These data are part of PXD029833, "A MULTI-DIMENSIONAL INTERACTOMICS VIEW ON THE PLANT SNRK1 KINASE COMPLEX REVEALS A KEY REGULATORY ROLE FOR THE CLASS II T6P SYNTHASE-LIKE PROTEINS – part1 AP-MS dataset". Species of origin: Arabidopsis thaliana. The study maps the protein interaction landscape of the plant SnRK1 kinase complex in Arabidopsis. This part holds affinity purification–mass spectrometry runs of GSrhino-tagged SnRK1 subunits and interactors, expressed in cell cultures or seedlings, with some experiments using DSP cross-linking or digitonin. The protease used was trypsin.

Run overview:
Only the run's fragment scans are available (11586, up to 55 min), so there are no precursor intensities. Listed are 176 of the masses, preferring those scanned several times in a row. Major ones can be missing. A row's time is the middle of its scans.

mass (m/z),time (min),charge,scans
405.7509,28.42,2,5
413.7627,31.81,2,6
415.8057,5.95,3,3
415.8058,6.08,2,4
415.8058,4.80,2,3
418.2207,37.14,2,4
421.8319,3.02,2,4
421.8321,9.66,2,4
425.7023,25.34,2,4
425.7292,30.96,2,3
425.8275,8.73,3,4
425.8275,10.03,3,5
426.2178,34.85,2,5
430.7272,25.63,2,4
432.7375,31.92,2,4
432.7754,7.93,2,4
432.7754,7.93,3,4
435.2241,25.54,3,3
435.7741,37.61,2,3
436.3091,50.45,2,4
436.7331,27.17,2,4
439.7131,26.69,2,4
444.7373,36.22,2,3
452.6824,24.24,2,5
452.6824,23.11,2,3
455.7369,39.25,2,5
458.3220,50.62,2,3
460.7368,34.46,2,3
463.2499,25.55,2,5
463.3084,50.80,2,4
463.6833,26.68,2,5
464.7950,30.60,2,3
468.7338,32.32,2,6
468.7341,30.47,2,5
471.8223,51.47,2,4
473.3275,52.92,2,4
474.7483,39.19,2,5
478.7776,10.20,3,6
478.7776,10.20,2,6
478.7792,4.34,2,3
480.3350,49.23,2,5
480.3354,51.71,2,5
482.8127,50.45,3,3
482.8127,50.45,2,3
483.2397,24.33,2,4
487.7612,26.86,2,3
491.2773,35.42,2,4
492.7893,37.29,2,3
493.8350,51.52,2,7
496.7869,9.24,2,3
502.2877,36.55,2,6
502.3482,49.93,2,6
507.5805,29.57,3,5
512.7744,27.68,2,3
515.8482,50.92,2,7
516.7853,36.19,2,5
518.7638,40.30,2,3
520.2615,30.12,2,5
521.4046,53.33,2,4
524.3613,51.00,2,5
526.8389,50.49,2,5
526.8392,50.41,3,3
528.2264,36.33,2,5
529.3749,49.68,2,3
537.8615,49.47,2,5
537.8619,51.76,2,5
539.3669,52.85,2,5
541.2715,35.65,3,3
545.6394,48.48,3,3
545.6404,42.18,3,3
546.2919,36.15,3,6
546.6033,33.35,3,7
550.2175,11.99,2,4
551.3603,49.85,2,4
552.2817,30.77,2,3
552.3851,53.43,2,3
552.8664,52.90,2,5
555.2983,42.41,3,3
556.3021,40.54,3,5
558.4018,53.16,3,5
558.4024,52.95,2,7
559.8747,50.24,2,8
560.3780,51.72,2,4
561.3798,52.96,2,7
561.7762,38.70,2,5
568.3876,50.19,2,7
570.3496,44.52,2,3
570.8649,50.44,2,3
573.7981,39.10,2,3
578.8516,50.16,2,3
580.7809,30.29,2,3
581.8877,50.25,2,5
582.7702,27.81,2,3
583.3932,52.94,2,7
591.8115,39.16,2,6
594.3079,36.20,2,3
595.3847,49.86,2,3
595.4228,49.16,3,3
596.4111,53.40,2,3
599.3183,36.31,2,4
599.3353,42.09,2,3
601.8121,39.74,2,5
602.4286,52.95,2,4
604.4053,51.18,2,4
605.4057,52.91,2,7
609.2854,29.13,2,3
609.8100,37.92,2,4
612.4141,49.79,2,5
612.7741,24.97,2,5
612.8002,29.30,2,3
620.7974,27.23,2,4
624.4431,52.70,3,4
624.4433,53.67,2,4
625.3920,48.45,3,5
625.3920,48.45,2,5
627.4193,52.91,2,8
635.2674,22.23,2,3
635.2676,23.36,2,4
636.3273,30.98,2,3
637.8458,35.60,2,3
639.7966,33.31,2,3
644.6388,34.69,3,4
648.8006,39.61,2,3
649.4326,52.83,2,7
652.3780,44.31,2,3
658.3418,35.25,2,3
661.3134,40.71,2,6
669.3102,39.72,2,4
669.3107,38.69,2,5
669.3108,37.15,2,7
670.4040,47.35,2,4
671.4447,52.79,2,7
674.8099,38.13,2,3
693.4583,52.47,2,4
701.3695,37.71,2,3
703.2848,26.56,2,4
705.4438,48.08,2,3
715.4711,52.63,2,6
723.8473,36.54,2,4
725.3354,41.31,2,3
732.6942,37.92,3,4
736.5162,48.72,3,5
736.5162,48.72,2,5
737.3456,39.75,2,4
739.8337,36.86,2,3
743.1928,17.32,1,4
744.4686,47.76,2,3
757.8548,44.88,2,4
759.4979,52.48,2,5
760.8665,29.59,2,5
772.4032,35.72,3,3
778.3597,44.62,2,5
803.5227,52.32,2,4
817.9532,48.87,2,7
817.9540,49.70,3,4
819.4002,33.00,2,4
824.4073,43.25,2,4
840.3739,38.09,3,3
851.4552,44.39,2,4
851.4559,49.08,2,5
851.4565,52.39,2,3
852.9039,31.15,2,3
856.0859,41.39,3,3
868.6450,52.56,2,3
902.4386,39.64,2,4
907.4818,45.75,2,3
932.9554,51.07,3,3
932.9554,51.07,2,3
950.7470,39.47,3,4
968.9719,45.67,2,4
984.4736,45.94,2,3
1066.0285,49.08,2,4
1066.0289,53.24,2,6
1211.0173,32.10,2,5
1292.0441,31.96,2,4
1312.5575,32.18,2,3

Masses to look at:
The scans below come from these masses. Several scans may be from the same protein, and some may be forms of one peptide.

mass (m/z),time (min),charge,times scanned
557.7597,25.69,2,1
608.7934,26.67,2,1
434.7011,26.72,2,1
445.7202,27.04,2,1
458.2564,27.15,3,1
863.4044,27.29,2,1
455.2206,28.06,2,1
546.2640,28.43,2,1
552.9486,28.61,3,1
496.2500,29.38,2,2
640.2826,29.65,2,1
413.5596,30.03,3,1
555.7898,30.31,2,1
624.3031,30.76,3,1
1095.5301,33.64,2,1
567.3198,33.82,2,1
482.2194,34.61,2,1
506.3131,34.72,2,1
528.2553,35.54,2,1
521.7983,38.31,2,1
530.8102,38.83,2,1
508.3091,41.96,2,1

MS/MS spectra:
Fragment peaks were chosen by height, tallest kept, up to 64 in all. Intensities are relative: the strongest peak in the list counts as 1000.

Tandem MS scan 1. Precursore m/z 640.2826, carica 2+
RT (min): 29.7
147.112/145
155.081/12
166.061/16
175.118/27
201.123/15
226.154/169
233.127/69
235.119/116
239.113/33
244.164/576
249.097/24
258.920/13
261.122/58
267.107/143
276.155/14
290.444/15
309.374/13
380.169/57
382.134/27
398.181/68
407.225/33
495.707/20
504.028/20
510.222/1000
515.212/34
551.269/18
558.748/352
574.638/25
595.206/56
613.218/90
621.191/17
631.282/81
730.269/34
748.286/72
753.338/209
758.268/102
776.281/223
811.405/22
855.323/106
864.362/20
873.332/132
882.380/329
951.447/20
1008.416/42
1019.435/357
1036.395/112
Hits:
  YPHEDSGSYPK: 99%
Protein: hypothetical protein (AT9943_LOCUS18664, A0A7G2F6T4)
Fragment annotation:
147.112	y1
244.164	y2
407.225	y3
753.338	y7
882.380	y8
1019.435	y9
510.222	y9 2+
558.748	y10 2+
261.122	b2
398.181	b3
873.332	b8
1036.395	b9
226.154	y2-H2O
864.362	y8-H2O
380.169	b3-H2O
855.323	b8-H2O
233.127	a2
235.119	int(PH)
239.113	int(HE-CO)
249.097	int(HE-H2O)
267.107	int(HE)
382.134	int(HED)

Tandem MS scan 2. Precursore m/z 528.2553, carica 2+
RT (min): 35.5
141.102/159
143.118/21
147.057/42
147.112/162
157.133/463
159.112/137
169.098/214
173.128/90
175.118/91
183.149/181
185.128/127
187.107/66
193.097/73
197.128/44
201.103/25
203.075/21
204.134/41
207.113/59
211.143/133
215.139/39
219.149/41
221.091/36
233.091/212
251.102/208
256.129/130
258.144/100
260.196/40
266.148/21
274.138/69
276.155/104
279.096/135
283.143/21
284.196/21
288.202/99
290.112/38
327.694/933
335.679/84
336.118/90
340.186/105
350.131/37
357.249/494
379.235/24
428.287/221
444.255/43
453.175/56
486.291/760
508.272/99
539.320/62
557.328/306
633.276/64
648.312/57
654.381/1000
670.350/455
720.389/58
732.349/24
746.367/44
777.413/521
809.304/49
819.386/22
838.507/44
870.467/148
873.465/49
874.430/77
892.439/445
Hits:
  YDGYEAPIK: 99%
Protein: F7F22.4 (Q9SHN6)
Fragment annotation:
147.112	y1
260.196	y2
357.249	y3
428.287	y4
557.328	y5
720.389	y6
777.413	y7
892.439	y8
279.096	b2
336.118	b3
539.320	y5-H2O
874.430	y8-H2O
251.102	a2
350.131	int(GYE)
Likely interfering peptide: SVSIPETPAR, charge 2, m/z 528.79; its peaks: y1 175.118, b2 187.107, b3 274.138, y4 444.255, y6 670.350, y8 870.467

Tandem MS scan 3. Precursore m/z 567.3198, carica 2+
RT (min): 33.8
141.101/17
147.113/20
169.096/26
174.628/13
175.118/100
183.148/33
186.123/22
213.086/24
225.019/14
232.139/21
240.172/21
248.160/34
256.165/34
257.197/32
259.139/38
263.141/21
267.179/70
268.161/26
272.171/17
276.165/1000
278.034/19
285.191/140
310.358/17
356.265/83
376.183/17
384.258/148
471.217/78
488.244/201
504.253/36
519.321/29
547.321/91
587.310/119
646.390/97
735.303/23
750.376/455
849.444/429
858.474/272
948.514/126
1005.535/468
Hits:
  KGVVYVPDTR: 99%
Protein: Pentatricopeptide repeat-containing protein At2g15690, mitochondrial (PCMP-H66, Q9ZQE5)
Fragment annotation:
175.118	y1
276.165	y2
488.244	y4
587.310	y5
750.376	y6
849.444	y7
948.514	y8
1005.535	y9
186.123	b2
285.191	b3
384.258	b4
547.321	b5
646.390	b6
858.474	b8
259.139	y2-NH3
471.217	y4-NH3
169.096	b2-NH3
267.179	b3-H2O
268.161	b3-NH3
257.197	a3
356.265	a4
213.086	int(PD)
256.165	int(GVV)
263.141	int(VY)

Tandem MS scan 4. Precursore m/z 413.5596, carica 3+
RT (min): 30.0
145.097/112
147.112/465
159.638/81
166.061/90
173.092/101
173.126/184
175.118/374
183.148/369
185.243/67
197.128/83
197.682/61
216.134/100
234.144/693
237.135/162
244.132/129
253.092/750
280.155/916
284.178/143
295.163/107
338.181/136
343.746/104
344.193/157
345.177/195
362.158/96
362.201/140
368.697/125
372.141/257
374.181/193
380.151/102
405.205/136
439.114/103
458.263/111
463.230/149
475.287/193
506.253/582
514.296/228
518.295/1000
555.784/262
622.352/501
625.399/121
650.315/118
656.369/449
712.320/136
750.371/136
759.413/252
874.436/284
Hits:
  KVHDHFLQSK: 99%
Protein: Pentatricopeptide repeat-containing protein At2g15690, mitochondrial (PCMP-H66, Q9ZQE5)
Fragment annotation:
147.112	y1
234.144	y2
362.201	y3
475.287	y4
622.352	y5
759.413	y6
874.436	y7
506.253	y8 2+
555.784	y9 2+
216.134	y2-H2O
344.193	y3-H2O
345.177	y3-NH3
173.092	y3-NH3 2+
458.263	y4-NH3
463.230	b4-NH3
374.181	b6-NH3 2+

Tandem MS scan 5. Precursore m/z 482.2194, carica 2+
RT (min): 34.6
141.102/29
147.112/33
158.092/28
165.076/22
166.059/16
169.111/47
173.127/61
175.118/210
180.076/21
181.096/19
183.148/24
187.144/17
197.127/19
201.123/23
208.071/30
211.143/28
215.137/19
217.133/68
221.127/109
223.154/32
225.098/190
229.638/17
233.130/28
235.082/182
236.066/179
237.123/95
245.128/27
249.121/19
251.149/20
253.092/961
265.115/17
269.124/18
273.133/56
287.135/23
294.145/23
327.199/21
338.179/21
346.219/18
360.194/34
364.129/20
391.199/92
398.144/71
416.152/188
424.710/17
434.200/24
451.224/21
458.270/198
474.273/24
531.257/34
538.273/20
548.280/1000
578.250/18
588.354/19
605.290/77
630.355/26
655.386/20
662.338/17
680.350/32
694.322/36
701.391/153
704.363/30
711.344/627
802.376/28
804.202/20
Hits:
  DHYPFER: 99%
Protein: Glycine-rich RNA-binding protein RZ1B (RZ1B, O22703)
Fragment annotation:
175.118	y1
451.224	y3
548.280	y4
711.344	y5
424.710	y6 2+
253.092	b2
416.152	b3
158.092	y1-NH3
287.135	y2-NH3
434.200	y3-NH3
531.257	y4-NH3
694.322	y5-NH3
235.082	b2-H2O
398.144	b3-H2O
225.098	a2
217.133	int(PF-CO)
245.128	int(PF)

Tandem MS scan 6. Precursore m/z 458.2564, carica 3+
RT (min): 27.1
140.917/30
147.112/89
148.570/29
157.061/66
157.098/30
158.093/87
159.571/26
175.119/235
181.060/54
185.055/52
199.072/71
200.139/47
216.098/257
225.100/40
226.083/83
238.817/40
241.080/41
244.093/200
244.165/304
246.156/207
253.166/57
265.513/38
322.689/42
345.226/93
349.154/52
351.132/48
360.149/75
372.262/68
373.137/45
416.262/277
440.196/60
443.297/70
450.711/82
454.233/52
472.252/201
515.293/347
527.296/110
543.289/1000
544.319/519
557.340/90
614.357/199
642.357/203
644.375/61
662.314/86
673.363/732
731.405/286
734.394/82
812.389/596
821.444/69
Hits:
  LRDSAVSSNAKPK: 99%
Protein: Calcyclin-binding protein (At1g30070, F4I4Q9)
Fragment annotation:
147.112	y1
244.165	y2
372.262	y3
443.297	y4
557.340	y5
644.375	y6
322.689	y6 2+
731.405	y7
472.252	b4
543.289	b5
642.357	b6
253.166	b2-NH3
515.293	a5
360.149	int(SSNA)

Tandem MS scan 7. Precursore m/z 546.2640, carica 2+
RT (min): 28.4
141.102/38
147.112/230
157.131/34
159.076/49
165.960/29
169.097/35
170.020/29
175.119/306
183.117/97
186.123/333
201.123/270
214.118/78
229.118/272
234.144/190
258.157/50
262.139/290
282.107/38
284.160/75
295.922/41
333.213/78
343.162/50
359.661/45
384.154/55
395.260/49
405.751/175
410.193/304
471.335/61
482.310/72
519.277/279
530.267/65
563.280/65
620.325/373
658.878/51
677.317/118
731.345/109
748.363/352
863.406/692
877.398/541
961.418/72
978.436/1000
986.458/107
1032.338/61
Hits:
  IDDQTGEVSK: 99%
Protein: Chromatin structure-remodeling complex protein SYD (SYD, F4IHS2)
Fragment annotation:
147.112	y1
234.144	y2
333.213	y3
519.277	y5
620.325	y6
863.406	y8
978.436	y9
229.118	b2
961.418	y9-NH3
201.123	a2
159.076	int(TG)

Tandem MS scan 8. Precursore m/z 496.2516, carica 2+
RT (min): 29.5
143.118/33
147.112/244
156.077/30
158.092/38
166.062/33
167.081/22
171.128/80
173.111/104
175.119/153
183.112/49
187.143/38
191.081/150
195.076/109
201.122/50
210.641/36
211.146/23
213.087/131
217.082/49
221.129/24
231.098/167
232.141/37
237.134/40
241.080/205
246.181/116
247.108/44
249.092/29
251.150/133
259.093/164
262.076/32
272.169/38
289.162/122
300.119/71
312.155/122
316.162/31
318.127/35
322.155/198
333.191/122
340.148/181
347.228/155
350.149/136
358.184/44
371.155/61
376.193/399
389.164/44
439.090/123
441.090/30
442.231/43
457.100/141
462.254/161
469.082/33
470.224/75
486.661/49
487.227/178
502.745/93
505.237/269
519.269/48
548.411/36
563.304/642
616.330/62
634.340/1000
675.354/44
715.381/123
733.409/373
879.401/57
Hits:
  EEVATDTVK: 99%
Protein: Pinin/SDK/MemA protein domain-containing protein (At1g15200, A0A654E9Y9)
Fragment annotation:
147.112	y1
246.181	y2
347.228	y3
462.254	y4
563.304	y5
634.340	y6
733.409	y7
259.093	b2
616.330	y6-H2O
241.080	b2-H2O
340.148	b3-H2O
231.098	a2
183.112	int(TV-H2O)
201.122	int(TV)
217.082	int(TD)
300.119	int(TDT-H2O)
318.127	int(TDT)
389.164	int(ATDT)

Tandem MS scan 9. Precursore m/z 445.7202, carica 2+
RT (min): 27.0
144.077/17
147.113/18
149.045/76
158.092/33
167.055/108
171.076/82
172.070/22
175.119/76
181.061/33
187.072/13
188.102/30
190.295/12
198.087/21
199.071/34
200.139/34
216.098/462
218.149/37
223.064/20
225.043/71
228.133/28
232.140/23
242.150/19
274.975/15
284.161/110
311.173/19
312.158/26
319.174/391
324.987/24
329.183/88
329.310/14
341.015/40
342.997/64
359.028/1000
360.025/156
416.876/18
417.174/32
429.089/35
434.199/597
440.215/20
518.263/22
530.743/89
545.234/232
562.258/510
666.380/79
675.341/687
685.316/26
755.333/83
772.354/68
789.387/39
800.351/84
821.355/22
Hits:
  TNLQDSGR: 99%
Protein: F7F22.4 (Q9SHN6)
Fragment annotation:
175.119	y1
232.140	y2
319.174	y3
434.199	y4
562.258	y5
675.341	y6
789.387	y7
216.098	b2
329.183	b3
158.092	y1-NH3
417.174	y4-NH3
545.234	y5-NH3
772.354	y7-NH3
198.087	b2-H2O
199.071	b2-NH3
311.173	b3-H2O
312.158	b3-NH3
440.215	b4-NH3
188.102	a2
200.139	int(NL-CO)
228.133	int(NL)
242.150	int(LQ)

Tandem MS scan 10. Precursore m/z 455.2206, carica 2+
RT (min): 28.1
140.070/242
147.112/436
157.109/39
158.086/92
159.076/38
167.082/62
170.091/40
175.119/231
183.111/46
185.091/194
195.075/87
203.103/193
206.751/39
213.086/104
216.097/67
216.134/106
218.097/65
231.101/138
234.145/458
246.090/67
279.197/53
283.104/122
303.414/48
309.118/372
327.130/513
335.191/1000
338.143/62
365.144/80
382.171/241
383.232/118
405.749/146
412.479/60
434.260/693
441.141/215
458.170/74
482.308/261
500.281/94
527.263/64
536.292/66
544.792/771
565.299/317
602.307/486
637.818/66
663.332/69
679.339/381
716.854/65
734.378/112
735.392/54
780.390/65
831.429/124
Hits:
  ETNMVTSK: 99%
Protein: Pentatricopeptide repeat-containing protein At2g15690, mitochondrial (PCMP-H66, Q9ZQE5)
Fragment annotation:
147.112	y1
234.145	y2
335.191	y3
434.260	y4
565.299	y5
679.339	y6
780.390	y7
231.101	b2
216.134	y2-H2O
213.086	b2-H2O
327.130	b3-H2O
458.170	b4-H2O
203.103	a2
216.097	int(TN)
218.097	int(NM-CO)
246.090	int(NM)

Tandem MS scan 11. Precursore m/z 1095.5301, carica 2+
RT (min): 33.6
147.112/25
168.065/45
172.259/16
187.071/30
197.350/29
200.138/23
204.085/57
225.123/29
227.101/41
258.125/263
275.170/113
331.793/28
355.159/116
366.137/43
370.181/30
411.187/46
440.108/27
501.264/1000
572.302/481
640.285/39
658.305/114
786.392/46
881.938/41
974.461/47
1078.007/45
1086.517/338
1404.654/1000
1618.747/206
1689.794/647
Hits:
  ELGEASAKPSEQEYVAPEQK: 90%
Protein: hypothetical protein (AT9943_LOCUS18664, A0A7G2F6T4)
Fragment annotation:
147.112	y1
275.170	y2
501.264	y4
572.302	y5
1404.654	y12
974.461	y18 2+
658.305	b7
786.392	b8
1618.747	b15
1689.794	b16
225.123	b2-H2O
411.187	b4-H2O
640.285	b7-H2O
1086.517	p-H2O 2+
187.071	int(GE)
200.138	int(AK)
227.101	int(PE)
355.159	int(PEQ)

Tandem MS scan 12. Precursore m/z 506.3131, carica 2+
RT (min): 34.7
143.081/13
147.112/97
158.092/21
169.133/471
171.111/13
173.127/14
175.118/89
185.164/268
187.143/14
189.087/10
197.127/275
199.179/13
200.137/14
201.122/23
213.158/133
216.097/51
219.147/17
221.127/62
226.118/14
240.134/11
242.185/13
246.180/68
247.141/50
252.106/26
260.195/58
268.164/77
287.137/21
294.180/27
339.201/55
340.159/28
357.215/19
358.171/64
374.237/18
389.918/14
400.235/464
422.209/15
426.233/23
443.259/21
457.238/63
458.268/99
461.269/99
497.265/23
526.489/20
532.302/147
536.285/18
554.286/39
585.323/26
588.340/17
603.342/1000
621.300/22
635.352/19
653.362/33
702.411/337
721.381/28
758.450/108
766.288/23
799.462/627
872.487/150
Hits:
  IVPVAASQVK: 99%
Protein: DExH-box ATP-dependent RNA helicase DExH18, mitochondrial (At5g39840, F4KFV7)
Fragment annotation:
147.112	y1
246.180	y2
374.237	y3
461.269	y4
532.302	y5
603.342	y6
702.411	y7
799.462	y8
400.235	y8 2+
213.158	b2
357.215	y3-NH3
443.259	y4-H2O
185.164	a2
143.081	int(AA)
169.133	int(VP-CO)
171.111	int(VA)
197.127	int(VP)
216.097	int(SQ)
268.164	int(PVA)
339.201	int(PVAA)
358.171	int(AASQ)
426.233	int(PVAAS)
554.286	int(PVAASQ)
Likely interfering peptide: HNGLSLVGGR, charge 2, m/z 505.28; its peaks: y1 175.118, b2 252.106, b4 422.209, y6 588.340, y8 758.450, y9 872.487

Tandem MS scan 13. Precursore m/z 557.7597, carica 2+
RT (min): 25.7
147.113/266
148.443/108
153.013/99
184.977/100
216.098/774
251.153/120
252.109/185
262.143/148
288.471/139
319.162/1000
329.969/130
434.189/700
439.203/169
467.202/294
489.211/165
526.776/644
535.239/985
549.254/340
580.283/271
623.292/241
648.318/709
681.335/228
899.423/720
Hits:
  SQNHLTN(+0.98)GDK: 98%
Protein: hypothetical protein (AT9943_LOCUS18664, A0A7G2F6T4)
Fragment annotation:
147.113	y1
262.143	y2
319.162	y3
434.189	y4
535.239	y5
648.318	y6
899.423	y8
216.098	b2
467.202	b4
580.283	b5
681.335	b6
439.203	a4
549.254	p-NH3 2+
252.109	int(NH)

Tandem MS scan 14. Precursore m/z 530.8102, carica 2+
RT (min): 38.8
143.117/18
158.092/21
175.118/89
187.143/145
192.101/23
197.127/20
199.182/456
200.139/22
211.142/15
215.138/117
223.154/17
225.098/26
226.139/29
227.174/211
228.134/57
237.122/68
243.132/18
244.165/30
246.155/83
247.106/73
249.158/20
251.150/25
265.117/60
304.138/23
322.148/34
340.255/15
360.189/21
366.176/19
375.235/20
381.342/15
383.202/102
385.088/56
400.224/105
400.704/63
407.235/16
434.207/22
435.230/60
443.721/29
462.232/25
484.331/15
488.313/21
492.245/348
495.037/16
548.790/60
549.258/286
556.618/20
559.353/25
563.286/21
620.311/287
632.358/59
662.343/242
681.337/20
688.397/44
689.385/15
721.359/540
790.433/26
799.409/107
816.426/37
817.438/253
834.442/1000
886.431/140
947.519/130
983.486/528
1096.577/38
Hits:
  IILTGYPQR: 99%
Protein: F7F22.4 (Q9SHN6)
Fragment annotation:
175.118	y1
400.224	y3
563.286	y4
620.311	y5
721.359	y6
834.442	y7
947.519	y8
227.174	b2
340.255	b3
158.092	y1-NH3
383.202	y3-NH3
816.426	y7-H2O
199.182	a2
187.143	int(LT-CO)
197.127	int(LT-H2O)
215.138	int(LT)
Likely interfering peptide: GGIYTLPSHLSSEAR, charge 3, m/z 529.94; its peaks: b3 228.134, y2 246.155, b5 492.245, y5 549.258, y6 662.343, y8 886.431, y9 983.486

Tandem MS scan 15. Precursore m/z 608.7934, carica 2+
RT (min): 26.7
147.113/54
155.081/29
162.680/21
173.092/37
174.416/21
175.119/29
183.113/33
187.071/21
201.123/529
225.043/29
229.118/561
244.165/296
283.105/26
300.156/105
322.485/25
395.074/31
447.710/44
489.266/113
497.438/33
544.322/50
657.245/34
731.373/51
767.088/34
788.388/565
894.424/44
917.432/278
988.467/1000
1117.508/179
Hits:
  VEAEGNQSGTPK: 99%
Protein: Peptidyl-prolyl cis-trans isomerase CYP20-1 (CYP20-1, Q9SP02)
Fragment annotation:
147.113	y1
244.165	y2
489.266	y5
731.373	y7
788.388	y8
917.432	y9
988.467	y10
1117.508	y11
229.118	b2
300.156	b3
201.123	a2
187.071	int(EG)

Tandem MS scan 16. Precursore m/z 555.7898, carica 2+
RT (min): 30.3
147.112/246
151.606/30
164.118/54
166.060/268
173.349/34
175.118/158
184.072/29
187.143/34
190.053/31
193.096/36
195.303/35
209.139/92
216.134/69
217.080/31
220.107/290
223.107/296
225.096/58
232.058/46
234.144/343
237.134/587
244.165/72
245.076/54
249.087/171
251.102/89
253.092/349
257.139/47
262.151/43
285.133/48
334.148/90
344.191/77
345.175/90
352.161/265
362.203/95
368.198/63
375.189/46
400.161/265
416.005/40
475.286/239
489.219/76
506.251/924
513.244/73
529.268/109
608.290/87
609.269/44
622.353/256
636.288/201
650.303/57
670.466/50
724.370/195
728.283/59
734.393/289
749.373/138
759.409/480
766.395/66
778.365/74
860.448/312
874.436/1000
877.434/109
Against scan 4, this peptide measures about 128.09 Da lighter. Recurring here: scan 4's y1, y2, y3, y4, y5, y6, y7 and y8 2+.
Hits:
  VHDHFLQSK: 99%
Protein: Pentatricopeptide repeat-containing protein At2g15690, mitochondrial (PCMP-H66, Q9ZQE5)
Fragment annotation:
147.112	y1
234.144	y2
362.203	y3
475.286	y4
622.353	y5
759.409	y6
874.436	y7
506.251	y8 2+
237.134	b2
352.161	b3
489.219	b4
636.288	b5
749.373	b6
375.189	b6 2+
877.434	b7
216.134	y2-H2O
344.191	y3-H2O
345.175	y3-NH3
334.148	b3-H2O
209.139	a2
608.290	a5
225.096	int(HD-CO)
253.092	int(HD)
257.139	int(HF-CO)
285.133	int(HF)
400.161	int(DHF)
513.244	int(DHFL)

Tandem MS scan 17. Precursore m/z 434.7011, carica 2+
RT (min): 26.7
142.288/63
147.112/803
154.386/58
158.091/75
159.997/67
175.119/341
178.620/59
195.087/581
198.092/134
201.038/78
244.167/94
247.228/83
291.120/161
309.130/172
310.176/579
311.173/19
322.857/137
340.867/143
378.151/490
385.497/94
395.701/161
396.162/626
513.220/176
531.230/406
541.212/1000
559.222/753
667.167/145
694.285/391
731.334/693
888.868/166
Hits:
  HGNSYYK: 99%
Protein: Copia-like retroelement pol polyprotein (At2g19680, O82209)
Fragment annotation:
147.112	y1
310.176	y2
731.334	y6
195.087	b2
309.130	b3
396.162	b4
559.222	b5
291.120	b3-H2O
378.151	b4-H2O
541.212	b5-H2O
531.230	a5

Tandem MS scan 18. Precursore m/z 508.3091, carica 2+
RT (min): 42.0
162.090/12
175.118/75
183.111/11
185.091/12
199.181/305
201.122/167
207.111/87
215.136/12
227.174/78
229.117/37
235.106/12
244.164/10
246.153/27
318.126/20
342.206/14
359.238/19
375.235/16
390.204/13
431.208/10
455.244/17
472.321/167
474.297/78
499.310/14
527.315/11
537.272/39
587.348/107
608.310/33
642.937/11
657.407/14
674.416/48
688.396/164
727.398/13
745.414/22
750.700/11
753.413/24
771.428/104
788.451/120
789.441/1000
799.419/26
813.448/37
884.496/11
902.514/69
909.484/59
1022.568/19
Hits: none found

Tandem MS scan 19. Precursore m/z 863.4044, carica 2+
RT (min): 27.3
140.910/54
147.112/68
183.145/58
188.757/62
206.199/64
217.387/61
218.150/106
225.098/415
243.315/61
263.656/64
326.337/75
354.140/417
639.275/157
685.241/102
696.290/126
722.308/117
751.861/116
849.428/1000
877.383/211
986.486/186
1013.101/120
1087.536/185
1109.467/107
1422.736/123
Hits:
  SHEEGVTHPSSSSSVAK: 90%
Protein: hypothetical protein (AT9943_LOCUS18664, A0A7G2F6T4)
Fragment annotation:
147.112	y1
218.150	y2
849.428	y9
986.486	y10
1087.536	y11
225.098	b2
354.140	b3
639.275	b6
877.383	b8
722.308	b7-H2O
696.290	b14-H2O 2+

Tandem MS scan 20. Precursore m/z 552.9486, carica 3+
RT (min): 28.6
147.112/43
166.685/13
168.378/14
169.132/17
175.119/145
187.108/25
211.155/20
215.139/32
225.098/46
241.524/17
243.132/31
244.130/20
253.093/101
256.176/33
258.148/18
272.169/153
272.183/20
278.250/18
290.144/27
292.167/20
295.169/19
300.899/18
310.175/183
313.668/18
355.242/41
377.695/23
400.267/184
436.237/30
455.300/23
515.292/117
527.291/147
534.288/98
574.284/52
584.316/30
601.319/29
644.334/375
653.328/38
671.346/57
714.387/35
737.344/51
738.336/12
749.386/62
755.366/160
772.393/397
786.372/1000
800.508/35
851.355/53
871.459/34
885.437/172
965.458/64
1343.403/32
Hits:
  RVVGDGSDVQEDKPR: 99%
Protein: hypothetical protein (AT9943_LOCUS22506, A0A7G2FNG5)
Fragment annotation:
175.119	y1
272.169	y2
400.267	y3
515.292	y4
258.148	y4 2+
644.334	y5
772.393	y6
871.459	y7
436.237	y7 2+
256.176	b2
355.242	b3
527.291	b5
584.316	b6
671.346	b7
786.372	b8
885.437	b9
313.668	y5-H2O 2+
755.366	y6-NH3
377.695	y6-H2O 2+
653.328	b7-H2O
244.130	int(DK)

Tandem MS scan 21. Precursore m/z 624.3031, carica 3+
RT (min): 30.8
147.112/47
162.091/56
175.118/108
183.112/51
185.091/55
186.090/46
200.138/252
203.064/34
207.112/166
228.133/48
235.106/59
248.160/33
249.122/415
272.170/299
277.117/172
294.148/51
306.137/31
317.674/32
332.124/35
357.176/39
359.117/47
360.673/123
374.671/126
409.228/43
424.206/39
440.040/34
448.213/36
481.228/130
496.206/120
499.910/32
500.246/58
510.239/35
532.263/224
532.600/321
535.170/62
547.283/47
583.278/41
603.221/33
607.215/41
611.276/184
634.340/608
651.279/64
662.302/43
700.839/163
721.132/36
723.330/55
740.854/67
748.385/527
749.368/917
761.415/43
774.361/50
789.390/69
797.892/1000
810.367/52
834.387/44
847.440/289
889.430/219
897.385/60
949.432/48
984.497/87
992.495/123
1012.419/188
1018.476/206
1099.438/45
Hits:
  FEPPSSNQHVNPQHPR: 99%
Protein: a variant or close relative of Translation initiation factor IF3-1, mitochondrial (IF3-1, Q6NLP2)
Fragment annotation:
175.118	y1
272.170	y2
409.228	y3
634.340	y5
317.674	y5 2+
748.385	y6
700.839	y12 2+
749.368	y13 2+
499.910	y13 3+
797.892	y14 2+
532.263	y14 3+
277.117	b2
740.854	y13-NH3 2+
249.122	a2
185.091	int(PS)
611.276	int(PPSSNQ)
651.279	int(PSSNQH)
532.600	y14 3+ isotope
Likely interfering peptide: FSDSSVQSDM(+15.99)K, charge 2, m/z 623.77; its peaks: y1 147.112, b2 235.106, y2 294.148, y4 496.206, y6 723.330, y7 810.367, y9 1012.419

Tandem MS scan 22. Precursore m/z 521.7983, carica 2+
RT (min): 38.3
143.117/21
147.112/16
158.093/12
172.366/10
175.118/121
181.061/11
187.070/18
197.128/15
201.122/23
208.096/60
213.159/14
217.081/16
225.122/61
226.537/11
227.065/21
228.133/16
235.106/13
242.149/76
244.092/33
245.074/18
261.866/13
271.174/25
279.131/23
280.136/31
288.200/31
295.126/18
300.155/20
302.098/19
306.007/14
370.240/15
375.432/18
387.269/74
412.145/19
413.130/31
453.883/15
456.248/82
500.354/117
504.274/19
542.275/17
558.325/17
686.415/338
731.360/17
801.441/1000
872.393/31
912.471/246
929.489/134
Hits:
  LQDGEIVIR: 99%
Protein: Pentatricopeptide repeat-containing protein At2g41080 (PCMP-H29, Q8S9M4)
Fragment annotation:
175.118	y1
288.200	y2
387.269	y3
500.354	y4
686.415	y6
801.441	y7
242.149	b2
158.093	y1-NH3
271.174	y2-NH3
370.240	y3-NH3
912.471	y8-NH3
456.248	y8-H2O 2+
225.122	b2-NH3
187.070	int(GE)
213.159	int(IV)
244.092	int(QD)
300.155	int(GEI)
302.098	int(DGE)

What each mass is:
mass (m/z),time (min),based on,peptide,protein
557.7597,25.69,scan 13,SQNHLTN(+0.98)GDK,hypothetical protein (A0A7G2F6T4)
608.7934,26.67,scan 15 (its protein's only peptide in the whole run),VEAEGNQSGTPK,CYP20-1 (rests on one peptide)
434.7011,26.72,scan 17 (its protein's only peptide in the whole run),HGNSYYK,Copia-like retroelement pol polyprotein (O82209) (rests on one peptide)
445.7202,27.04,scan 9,TNLQDSGR,F7F22.4 (Q9SHN6)
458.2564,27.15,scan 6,LRDSAVSSNAKPK,Calcyclin-binding protein (F4I4Q9)
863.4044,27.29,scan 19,SHEEGVTHPSSSSSVAK,hypothetical protein (A0A7G2F6T4)
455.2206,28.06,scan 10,ETNMVTSK,PCMP-H66
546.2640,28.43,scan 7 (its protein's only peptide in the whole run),IDDQTGEVSK,SYD (rests on one peptide)
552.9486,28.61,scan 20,RVVGDGSDVQEDKPR,hypothetical protein (A0A7G2FNG5)
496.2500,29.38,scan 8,EEVATDTVK,Pinin/SDK/MemA protein domain-containing protein (A0A654E9Y9)
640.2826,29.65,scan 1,YPHEDSGSYPK,hypothetical protein (A0A7G2F6T4)
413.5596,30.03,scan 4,KVHDHFLQSK,PCMP-H66
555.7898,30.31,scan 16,VHDHFLQSK,PCMP-H66
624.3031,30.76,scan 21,FEPPSSNQHVNPQHPR,a variant or close relative of IF3-1
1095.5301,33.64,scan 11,ELGEASAKPSEQEYVAPEQK,hypothetical protein (A0A7G2F6T4)
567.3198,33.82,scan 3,KGVVYVPDTR,PCMP-H66
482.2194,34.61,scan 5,DHYPFER,RZ1B
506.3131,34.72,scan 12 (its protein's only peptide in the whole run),IVPVAASQVK,At5g39840 (rests on one peptide)
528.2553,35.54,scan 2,YDGYEAPIK,F7F22.4 (Q9SHN6)
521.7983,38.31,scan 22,LQDGEIVIR,PCMP-H29
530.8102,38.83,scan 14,IILTGYPQR,F7F22.4 (Q9SHN6)
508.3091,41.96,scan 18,unknown,-

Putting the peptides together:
- Scans 1, 11, 13 and 19: 4 peptides of hypothetical protein (AT9943_LOCUS18664, A0A7G2F6T4). These scans cover residues 8-35, 443-462 and 835-844 of its 966 residues.
- Scans 2, 9 and 14: 3 peptides of F7F22.4 (Q9SHN6). These scans cover residues 27-34, 580-588 and 694-702 of its 813 residues.
- Scans 3, 4, 10 and 16: 4 peptides of Pentatricopeptide repeat-containing protein At2g15690, mitochondrial (PCMP-H66, Q9ZQE5). These scans cover residues 257-266, 454-461 and 484-493 of its 579 residues.